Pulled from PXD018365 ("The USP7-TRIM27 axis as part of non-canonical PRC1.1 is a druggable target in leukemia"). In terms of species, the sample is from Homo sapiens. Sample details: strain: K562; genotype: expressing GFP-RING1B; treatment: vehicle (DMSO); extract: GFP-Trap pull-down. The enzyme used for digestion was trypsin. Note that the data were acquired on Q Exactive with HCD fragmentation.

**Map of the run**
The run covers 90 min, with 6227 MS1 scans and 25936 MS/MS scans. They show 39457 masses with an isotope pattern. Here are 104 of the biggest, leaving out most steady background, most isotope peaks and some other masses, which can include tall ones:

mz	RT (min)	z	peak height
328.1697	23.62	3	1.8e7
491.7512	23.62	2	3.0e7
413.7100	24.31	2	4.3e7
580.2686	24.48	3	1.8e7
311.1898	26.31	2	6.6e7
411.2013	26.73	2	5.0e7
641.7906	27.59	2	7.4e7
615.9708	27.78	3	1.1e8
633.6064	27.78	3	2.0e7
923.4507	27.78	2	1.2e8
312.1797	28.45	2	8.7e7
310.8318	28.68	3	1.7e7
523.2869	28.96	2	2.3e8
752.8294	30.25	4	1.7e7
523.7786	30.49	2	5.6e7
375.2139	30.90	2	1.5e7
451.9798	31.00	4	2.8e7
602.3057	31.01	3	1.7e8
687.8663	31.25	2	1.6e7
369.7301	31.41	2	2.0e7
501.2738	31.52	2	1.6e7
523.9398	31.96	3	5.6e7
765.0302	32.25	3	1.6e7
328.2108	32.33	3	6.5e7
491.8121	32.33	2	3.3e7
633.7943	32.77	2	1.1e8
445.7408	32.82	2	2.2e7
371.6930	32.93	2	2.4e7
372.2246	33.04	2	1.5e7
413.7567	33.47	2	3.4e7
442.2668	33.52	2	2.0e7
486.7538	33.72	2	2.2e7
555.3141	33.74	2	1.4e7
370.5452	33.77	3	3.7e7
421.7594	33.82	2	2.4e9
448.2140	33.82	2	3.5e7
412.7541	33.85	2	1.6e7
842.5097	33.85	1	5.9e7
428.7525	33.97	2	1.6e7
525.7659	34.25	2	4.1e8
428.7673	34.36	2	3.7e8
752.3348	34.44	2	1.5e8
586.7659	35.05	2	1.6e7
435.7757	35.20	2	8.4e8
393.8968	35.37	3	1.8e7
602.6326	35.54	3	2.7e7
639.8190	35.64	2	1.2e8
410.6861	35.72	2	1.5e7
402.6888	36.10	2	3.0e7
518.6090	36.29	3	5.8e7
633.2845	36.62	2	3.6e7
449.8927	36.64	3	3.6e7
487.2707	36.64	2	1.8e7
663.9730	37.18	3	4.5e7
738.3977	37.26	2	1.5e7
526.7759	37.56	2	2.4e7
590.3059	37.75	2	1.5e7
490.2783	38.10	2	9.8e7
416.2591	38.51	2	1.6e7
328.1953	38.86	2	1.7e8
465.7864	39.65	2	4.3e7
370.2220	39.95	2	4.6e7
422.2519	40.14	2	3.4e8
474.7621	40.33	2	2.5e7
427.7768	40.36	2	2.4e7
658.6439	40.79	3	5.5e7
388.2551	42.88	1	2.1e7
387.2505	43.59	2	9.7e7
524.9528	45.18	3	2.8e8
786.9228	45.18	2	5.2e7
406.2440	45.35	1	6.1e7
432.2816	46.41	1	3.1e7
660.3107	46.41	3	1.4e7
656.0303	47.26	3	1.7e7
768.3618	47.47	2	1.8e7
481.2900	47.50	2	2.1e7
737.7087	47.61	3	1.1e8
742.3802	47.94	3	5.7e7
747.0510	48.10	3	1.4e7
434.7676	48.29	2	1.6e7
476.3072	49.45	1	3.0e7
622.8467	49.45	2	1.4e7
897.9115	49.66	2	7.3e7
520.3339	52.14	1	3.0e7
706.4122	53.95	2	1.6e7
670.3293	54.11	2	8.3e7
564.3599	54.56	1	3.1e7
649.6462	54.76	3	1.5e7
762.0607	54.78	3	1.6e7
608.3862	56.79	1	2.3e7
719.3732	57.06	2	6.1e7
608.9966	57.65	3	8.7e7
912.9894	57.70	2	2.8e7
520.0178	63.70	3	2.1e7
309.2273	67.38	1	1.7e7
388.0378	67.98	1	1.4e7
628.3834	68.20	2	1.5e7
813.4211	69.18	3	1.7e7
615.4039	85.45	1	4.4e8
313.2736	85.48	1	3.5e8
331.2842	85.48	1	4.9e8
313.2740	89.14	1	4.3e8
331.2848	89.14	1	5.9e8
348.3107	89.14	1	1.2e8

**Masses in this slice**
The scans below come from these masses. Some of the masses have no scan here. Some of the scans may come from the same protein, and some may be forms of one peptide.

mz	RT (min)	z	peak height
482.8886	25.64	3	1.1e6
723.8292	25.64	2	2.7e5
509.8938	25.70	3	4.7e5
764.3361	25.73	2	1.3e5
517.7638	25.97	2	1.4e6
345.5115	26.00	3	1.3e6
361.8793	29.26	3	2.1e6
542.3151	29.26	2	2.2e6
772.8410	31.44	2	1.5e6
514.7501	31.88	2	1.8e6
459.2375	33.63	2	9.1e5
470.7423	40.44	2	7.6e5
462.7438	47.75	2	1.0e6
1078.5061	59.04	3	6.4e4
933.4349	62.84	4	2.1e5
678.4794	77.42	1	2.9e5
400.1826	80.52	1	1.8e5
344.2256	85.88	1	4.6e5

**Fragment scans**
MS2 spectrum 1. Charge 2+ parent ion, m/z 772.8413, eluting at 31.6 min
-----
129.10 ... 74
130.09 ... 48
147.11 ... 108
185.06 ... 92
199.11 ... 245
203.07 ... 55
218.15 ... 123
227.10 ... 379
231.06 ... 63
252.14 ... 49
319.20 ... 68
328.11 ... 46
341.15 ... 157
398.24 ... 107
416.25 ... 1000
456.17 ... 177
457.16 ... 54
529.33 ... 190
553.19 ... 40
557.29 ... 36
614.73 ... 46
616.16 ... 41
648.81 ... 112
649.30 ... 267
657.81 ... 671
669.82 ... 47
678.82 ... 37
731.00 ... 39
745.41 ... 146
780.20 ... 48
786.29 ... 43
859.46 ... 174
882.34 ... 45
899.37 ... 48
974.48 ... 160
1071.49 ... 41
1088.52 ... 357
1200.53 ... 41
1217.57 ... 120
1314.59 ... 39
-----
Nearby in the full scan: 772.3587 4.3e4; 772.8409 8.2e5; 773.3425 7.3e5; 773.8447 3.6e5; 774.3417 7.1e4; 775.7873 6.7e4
Best candidate: DDPENDNSELPTAK, probability 99%
Peaks accounted for:
- y1-18, 129.10
- y1-17, 130.09
- y1, 147.11
- internal-PT, 199.11
- a2, 203.07
- y2, 218.15
- internal-PE, 227.10
- b2, 231.06
- y3, 319.20
- b3, 328.11
- internal-PEN, 341.15
- y4-18, 398.24
- y4, 416.25
- internal-DPEN, 456.17
- b4, 457.16
- y5, 529.33
- b5-18, 553.19
- y12-18^2, 648.81
- y12-17^2, 649.30
- y12^2, 657.81
- y7, 745.41
- y8, 859.46
- y9, 974.48
- y10-17, 1071.49
- y10, 1088.52
- y11-17, 1200.53
- y11, 1217.57

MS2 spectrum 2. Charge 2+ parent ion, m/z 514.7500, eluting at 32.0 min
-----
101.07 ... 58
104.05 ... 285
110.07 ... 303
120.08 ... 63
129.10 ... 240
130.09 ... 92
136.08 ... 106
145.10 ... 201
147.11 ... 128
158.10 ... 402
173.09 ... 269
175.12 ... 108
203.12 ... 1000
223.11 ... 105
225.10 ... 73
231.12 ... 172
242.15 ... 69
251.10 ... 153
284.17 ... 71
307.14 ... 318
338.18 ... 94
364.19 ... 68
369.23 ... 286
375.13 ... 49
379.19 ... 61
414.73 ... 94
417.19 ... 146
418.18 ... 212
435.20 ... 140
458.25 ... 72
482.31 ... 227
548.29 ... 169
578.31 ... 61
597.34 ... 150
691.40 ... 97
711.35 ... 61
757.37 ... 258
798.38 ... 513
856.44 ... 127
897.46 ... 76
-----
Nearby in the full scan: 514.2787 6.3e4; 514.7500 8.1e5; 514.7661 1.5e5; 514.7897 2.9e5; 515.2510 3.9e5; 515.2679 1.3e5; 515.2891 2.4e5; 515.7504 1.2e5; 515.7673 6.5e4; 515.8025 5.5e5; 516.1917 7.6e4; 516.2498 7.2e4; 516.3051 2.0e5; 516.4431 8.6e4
Best candidate: MVSYIQC(+57.02)K, probability 99%
Peaks accounted for:
- imm(Q), 101.07
- imm(M), 104.05
- y1-18, 129.10
- y1-17, 130.09
- imm(Y), 136.08
- y1, 147.11
- a2, 203.12
- internal-SY-28, 223.11
- b2, 231.12
- internal-IQ, 242.15
- internal-SY, 251.10
- y2, 307.14
- internal-SYI, 364.19
- y3-18, 417.19
- y3-17, 418.18
- y3, 435.20
- y4, 548.29
- y5, 711.35
- y6, 798.38
- y7, 897.46
Further peaks fit a co-eluting peptide: TAVC(+57.02)DIPPR (2+, m/z 514.76): b2 173.09, y1 175.12, y3 369.23, y4 482.31, y5 597.34, y6 757.37, y7 856.44

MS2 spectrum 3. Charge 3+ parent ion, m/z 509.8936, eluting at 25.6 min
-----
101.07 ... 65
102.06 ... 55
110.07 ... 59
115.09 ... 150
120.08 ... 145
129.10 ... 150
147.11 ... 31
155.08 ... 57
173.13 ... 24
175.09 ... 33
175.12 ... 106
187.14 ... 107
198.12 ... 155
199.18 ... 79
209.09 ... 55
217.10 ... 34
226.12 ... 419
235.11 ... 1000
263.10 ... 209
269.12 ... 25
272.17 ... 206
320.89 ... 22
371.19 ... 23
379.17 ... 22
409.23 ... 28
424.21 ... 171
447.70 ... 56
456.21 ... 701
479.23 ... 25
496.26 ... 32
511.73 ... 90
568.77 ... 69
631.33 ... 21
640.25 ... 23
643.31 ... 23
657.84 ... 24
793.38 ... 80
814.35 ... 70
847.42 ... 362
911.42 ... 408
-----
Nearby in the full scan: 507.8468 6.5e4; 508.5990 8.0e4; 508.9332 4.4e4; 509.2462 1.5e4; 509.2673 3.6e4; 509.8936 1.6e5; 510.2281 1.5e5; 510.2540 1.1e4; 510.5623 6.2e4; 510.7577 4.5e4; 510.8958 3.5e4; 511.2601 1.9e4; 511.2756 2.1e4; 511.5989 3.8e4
Best candidate: DFEPQPGNM(+15.99)SHPR, probability 99%
Peaks accounted for:
- imm(Q), 101.07
- imm(E), 102.06
- imm(H), 110.07
- imm(F), 120.08
- internal-PG, 155.08
- y1, 175.12
- internal-PQ-28, 198.12
- internal-PQ, 226.12
- a2, 235.11
- b2, 263.10
- internal-PGN, 269.12
- y2, 272.17
- y6^2, 379.17
- y3, 409.23
- y8-64^2, 424.21
- y8-17^2, 447.70
- y8^2, 456.21
- y4-17, 479.23
- y4, 496.26
- y9-17^2, 511.73
- y10^2, 568.77
- internal-PGNM(+15.99)SH, 640.25
- y8-64, 847.42
- y8, 911.42

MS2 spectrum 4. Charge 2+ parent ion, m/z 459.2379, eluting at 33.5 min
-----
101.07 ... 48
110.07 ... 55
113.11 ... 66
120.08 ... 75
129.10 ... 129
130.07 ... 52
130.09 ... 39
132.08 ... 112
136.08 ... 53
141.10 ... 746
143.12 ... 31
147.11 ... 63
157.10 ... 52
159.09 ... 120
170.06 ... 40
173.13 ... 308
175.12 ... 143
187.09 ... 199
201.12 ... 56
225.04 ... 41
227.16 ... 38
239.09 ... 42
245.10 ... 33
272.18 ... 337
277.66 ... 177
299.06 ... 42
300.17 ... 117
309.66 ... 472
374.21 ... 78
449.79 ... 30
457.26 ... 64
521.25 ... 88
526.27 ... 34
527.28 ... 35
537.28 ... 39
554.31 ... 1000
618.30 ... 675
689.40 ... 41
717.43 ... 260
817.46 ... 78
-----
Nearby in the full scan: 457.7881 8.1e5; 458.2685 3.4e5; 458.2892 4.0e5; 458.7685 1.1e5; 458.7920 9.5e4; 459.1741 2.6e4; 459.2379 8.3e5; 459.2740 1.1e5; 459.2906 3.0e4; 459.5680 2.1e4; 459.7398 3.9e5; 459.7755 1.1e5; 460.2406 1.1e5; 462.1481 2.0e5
Best candidate: LWPM(+15.99)QAR, probability 95%
Peaks accounted for:
- imm(Q), 101.07
- imm(W), 159.09
- y1, 175.12
- a2, 272.18
- y5-64^2, 277.66
- b2, 300.17
- y5^2, 309.66
- y3, 374.21
- y4, 521.25
- y5-64, 554.31
- y5, 618.30

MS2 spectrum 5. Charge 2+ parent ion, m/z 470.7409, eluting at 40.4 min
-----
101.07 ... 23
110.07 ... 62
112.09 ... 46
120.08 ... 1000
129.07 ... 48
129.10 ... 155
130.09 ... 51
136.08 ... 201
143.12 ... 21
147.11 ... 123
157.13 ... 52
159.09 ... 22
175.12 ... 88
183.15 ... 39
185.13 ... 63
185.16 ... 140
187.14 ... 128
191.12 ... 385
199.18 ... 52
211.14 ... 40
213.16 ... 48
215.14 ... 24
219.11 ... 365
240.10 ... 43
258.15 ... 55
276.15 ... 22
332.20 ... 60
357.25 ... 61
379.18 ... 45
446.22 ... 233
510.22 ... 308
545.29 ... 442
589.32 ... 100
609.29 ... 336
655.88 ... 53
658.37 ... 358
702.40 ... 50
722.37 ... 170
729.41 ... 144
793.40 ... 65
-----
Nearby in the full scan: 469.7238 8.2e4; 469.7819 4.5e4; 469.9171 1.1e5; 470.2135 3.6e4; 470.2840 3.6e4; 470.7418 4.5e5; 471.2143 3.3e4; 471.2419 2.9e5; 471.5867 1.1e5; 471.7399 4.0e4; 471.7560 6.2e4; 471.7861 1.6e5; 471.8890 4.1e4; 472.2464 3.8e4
Best candidate: FAIVMM(+15.99)GR, probability 90% / FAIVM(+15.99)MGR, probability 5%
The doubt is over which residue is modified.
Peaks accounted for under the best match:
- imm(R-17), 112.09
- imm(F), 120.08
- internal-AI-28, 157.13
- y1, 175.12
- internal-AI, 185.13
- internal-IV-28, 185.16
- a2, 191.12
- internal-IV, 213.16
- b2, 219.11
- b3, 332.20
- y3, 379.18
- y4-64, 446.22
- y4, 510.22
- y5-64, 545.29
- y5, 609.29
- y6-64, 658.37
- y6, 722.37
- y7-64, 729.41
- y7, 793.40

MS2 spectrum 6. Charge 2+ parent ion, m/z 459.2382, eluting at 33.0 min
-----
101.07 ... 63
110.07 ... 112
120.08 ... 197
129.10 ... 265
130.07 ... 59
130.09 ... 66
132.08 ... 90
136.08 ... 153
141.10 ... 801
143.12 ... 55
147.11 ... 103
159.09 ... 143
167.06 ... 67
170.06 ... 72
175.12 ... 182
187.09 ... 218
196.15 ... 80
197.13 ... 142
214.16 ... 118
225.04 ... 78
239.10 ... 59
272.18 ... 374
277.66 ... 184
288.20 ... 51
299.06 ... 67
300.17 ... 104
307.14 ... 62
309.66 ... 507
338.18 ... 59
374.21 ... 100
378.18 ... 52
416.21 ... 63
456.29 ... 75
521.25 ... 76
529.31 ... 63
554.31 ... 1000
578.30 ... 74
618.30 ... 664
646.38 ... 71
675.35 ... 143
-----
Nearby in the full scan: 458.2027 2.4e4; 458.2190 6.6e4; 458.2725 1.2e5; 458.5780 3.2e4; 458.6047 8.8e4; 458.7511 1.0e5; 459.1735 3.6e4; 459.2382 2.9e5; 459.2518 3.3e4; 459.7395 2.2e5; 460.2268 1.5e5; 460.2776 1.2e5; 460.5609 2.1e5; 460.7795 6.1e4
Same precursor as scan 4 and at about the same time. The peaks in common include scan 4's b2, y1, y3, y4, y5 and y5^2.
Best candidate: LWPM(+15.99)QAR, probability 95%
Peaks accounted for:
- imm(Q), 101.07
- imm(W), 159.09
- y1, 175.12
- a2, 272.18
- y5-64^2, 277.66
- b2, 300.17
- y5^2, 309.66
- y3, 374.21
- y4, 521.25
- y5-64, 554.31
- y5, 618.30

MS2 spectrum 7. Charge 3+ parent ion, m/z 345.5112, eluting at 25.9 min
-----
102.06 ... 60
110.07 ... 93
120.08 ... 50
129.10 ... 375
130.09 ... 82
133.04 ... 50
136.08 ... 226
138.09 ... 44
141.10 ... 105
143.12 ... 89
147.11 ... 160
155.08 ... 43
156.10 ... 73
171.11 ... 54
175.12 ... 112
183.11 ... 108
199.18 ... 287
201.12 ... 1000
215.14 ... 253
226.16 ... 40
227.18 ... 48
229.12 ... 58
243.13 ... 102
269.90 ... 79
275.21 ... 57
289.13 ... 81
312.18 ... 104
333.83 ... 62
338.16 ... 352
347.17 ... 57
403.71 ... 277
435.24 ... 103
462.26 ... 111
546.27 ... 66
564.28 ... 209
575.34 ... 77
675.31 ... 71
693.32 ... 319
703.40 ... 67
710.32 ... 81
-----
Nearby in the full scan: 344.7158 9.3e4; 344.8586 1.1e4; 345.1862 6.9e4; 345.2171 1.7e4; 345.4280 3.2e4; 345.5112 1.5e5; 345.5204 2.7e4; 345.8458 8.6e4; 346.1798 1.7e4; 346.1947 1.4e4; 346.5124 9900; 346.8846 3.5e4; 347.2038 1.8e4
Best candidate: DLLEEC(+57.02)KK, probability 99%
Peaks accounted for:
- imm(E), 102.06
- y1-18, 129.10
- y1-17, 130.09
- imm(C(cam)), 133.04
- y1, 147.11
- internal-LL-28, 199.18
- a2, 201.12
- internal-LE-28, 215.14
- internal-LL, 227.18
- b2, 229.12
- internal-LE, 243.13
- y2, 275.21
- internal-C(+57.02)K, 289.13
- y5-18^2, 338.16
- y5^2, 347.17
- y6^2, 403.71
- y3, 435.24
- y4-18, 546.27
- y4, 564.28
- y5-18, 675.31
- y5, 693.32

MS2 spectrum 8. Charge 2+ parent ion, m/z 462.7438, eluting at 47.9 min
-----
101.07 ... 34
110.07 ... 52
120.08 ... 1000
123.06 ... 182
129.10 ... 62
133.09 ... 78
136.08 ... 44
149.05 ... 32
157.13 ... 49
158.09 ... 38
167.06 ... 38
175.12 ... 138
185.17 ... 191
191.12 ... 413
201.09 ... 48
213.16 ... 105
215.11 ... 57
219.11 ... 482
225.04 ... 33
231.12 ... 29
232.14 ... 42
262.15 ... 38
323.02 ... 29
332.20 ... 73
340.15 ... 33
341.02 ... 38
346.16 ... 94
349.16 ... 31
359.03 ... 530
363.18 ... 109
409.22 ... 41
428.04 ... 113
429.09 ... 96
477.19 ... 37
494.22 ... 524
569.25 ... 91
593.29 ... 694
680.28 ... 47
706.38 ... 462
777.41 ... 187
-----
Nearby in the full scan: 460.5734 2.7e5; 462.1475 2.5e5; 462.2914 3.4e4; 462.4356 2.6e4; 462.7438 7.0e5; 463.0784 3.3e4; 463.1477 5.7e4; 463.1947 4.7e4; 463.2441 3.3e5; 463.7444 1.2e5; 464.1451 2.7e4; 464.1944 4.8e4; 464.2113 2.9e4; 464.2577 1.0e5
Relative to scan 5, this peptide measures about 15.99 Da lighter. Recurring here: that scan's b2, b3 and y1. Moved by the same mass: that scan's y3 to 363.18, y4 to 494.22, y5 to 593.29, y6 to 706.38, y7 to 777.41.
Best candidate: FAIVMMGR, probability 99%
Peaks accounted for:
- imm(F), 120.08
- y1-17, 158.09
- y1, 175.12
- internal-IV-28, 185.17
- a2, 191.12
- internal-IV, 213.16
- y2-17, 215.11
- b2, 219.11
- internal-VM, 231.12
- y2, 232.14
- b3, 332.20
- y3-17, 346.16
- y3, 363.18
- y4-17, 477.19
- y4, 494.22
- y5, 593.29
- y6, 706.38
- y7, 777.41

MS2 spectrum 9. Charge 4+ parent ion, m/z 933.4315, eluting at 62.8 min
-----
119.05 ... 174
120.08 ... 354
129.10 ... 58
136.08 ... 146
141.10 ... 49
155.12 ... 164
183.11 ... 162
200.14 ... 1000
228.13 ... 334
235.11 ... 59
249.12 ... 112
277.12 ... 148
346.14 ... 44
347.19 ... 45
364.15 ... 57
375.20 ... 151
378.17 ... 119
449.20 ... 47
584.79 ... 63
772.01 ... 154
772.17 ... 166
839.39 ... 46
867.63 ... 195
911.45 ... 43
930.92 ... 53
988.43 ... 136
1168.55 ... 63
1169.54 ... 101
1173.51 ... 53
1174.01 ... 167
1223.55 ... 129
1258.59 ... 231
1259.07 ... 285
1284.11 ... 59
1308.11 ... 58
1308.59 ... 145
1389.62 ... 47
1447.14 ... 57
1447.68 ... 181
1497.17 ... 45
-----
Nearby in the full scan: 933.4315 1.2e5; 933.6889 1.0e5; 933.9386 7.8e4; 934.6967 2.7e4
Best candidate: NIFESFVDYVAVEQ(+0.98)LDGDNKYDAGEHGLQEAEK, probability 80% / something unlisted, probability 20%
Peaks accounted for:
- imm(F), 120.08
- y1-18, 129.10
- imm(Y), 136.08
- a2, 200.14
- b2, 228.13
- internal-FE, 277.12
- internal-FES-18, 346.14
- y3, 347.19
- internal-FES, 364.15
- b3, 375.20
- internal-VDY, 378.17
- internal-SFVD, 449.20
- y11^2, 584.79
- y8, 911.45
- y17^2, 930.92
- y18^2, 988.43
- y11, 1168.55
- y21^2, 1174.01
- y22^2, 1223.55
- y23^2, 1259.07
- y24^2, 1308.59
- y26^2, 1447.68
- y27^2, 1497.17

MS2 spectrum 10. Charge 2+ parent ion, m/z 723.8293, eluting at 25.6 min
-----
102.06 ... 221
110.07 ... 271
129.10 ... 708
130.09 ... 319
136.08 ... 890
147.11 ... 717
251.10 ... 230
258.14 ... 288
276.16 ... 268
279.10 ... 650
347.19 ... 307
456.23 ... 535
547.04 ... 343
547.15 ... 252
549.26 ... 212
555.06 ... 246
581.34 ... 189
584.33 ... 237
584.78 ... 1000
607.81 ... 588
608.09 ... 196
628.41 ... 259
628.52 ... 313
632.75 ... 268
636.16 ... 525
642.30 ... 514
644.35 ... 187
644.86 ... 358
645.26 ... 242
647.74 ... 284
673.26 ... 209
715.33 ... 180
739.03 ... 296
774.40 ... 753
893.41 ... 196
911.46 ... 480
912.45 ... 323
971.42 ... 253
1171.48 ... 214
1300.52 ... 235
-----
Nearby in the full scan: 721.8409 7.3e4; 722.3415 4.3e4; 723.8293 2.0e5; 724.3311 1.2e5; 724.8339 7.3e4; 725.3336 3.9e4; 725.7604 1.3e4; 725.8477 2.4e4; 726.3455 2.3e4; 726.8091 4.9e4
Best candidate: YDAGEHGLQEAEK, probability 99%
Peaks accounted for:
- imm(E), 102.06
- imm(H), 110.07
- y1-18, 129.10
- y1-17, 130.09
- imm(Y), 136.08
- y1, 147.11
- a2, 251.10
- y2-18, 258.14
- y2, 276.16
- b2, 279.10
- y3, 347.19
- y8^2, 456.23
- y10^2, 549.26
- y11^2, 584.78
- y12^2, 642.30
- a6, 645.26
- b6, 673.26
- y7, 774.40
- y8, 911.46
- b9, 971.42

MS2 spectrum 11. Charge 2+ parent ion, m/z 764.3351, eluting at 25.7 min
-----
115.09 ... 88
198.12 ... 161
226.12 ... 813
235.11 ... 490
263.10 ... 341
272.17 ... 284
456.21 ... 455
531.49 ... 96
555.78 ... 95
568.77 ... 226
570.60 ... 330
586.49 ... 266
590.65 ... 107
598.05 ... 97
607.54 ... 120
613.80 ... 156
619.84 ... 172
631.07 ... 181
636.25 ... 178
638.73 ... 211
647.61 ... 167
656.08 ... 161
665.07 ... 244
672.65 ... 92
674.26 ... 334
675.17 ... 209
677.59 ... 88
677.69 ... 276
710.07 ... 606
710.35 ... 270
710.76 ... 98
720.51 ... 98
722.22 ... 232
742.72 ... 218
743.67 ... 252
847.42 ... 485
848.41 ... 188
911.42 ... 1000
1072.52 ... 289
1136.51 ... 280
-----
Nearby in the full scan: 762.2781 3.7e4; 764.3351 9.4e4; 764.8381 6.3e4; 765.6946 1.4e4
Best candidate: DFEPQPGNM(+15.99)SHPR, probability 35% / something unlisted, probability 65%
Peaks accounted for:
- a2, 235.11
- b2, 263.10
- y2, 272.17
- y8^2, 456.21
- y10^2, 568.77
- y8-64, 847.42
- y8, 911.42
- y10, 1136.51

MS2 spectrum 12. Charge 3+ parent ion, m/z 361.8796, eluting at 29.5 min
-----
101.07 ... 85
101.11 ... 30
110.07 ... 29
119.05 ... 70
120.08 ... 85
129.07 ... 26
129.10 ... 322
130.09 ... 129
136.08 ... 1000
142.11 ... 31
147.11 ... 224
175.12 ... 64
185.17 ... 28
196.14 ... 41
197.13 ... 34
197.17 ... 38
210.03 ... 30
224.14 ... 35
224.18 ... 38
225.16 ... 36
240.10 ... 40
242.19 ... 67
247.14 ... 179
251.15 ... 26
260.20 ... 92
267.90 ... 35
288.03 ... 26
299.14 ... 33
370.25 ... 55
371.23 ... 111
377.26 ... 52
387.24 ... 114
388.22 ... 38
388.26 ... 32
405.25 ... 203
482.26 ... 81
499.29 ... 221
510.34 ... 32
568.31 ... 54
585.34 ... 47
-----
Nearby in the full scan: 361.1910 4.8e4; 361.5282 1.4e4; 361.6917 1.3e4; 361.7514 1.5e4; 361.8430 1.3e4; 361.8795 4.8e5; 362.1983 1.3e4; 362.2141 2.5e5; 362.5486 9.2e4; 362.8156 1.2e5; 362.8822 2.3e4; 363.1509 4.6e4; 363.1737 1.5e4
Best candidate: KLYYQQLK, probability 99%
Peaks accounted for:
- imm(Q), 101.07
- a1, 101.11
- y1-18, 129.10
- y1-17, 130.09
- imm(Y), 136.08
- y1, 147.11
- b2-18, 224.18
- b2-17, 225.16
- b2, 242.19
- y2, 260.20
- y3-17, 371.23
- a3, 377.26
- b3-18, 387.24
- b3-17, 388.22
- y3, 388.26
- b3, 405.25
- y4-17, 499.29
- b4, 568.31

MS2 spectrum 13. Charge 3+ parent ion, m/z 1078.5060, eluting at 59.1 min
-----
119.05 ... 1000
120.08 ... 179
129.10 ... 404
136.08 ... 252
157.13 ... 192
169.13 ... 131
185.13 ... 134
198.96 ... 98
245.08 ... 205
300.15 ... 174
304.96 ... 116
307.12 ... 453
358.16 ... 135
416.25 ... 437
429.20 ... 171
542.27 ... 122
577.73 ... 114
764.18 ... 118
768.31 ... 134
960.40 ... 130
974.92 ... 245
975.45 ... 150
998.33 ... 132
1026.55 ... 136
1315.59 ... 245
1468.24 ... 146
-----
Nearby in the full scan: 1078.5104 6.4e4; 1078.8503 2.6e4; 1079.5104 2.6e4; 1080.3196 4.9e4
Best candidate: ALDELMDGDIIVFQKDDPENDN(+0.98)SELPTAK, probability 65% / ALDELMDGDIIVFQKDDPEN(+0.98)DNSELPTAK, probability 20% / something unlisted, probability 15%
The doubt is over which residue is modified.
Peaks accounted for under the best match:
- imm(F), 120.08
- y1-18, 129.10
- a2, 157.13
- b2, 185.13
- b3, 300.15
- y4, 416.25
- b4, 429.20
- b5, 542.27
- b9, 960.40
- y17^2, 974.92
- y9, 975.45
- y12, 1315.59

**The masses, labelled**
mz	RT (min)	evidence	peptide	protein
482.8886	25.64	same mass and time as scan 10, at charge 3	YDAGEHGLQEAEK	USP7
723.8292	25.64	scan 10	YDAGEHGLQEAEK	USP7
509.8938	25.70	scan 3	DFEPQPGNM(+15.99)SHPR	USP7
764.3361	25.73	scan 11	DFEPQPGNM(+15.99)SHPR (only a guess)	USP7, if the peptide is right
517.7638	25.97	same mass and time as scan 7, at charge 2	DLLEEC(+57.02)KK	USP7
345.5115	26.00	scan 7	DLLEEC(+57.02)KK	USP7
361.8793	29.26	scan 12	KLYYQQLK	USP7
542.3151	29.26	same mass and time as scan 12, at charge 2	KLYYQQLK	USP7
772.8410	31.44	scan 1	DDPENDNSELPTAK	USP7
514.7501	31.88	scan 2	MVSYIQC(+57.02)K	USP7
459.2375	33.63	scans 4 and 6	LWPM(+15.99)QAR	USP7
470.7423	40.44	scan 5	FAIVMM(+15.99)GR (site uncertain)	USP7
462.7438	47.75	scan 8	FAIVMMGR	USP7
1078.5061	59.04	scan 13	ALDELMDGDIIVFQKDDPENDN(+0.98)SELPTAK (uncertain)	USP7, if the peptide is right
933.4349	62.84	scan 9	NIFESFVDYVAVEQ(+0.98)LDGDNKYDAGEHGLQEAEK (uncertain)	USP7, if the peptide is right
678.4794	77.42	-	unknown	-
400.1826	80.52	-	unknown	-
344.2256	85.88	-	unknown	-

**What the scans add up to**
- Scans 1, 2, 3, 4, 5, 6, 7, 8, 10 and 12: 8 peptides of Ubiquitin carboxyl-terminal hydrolase 7 (USP7, Q93009). These scans cover residues 328-335, 379-391, 622-628, 771-784, 875-882, 920-927, 1040-1047 and 1062-1074 of its 1102 residues. Scans 9, 11 and 13 may belong here too.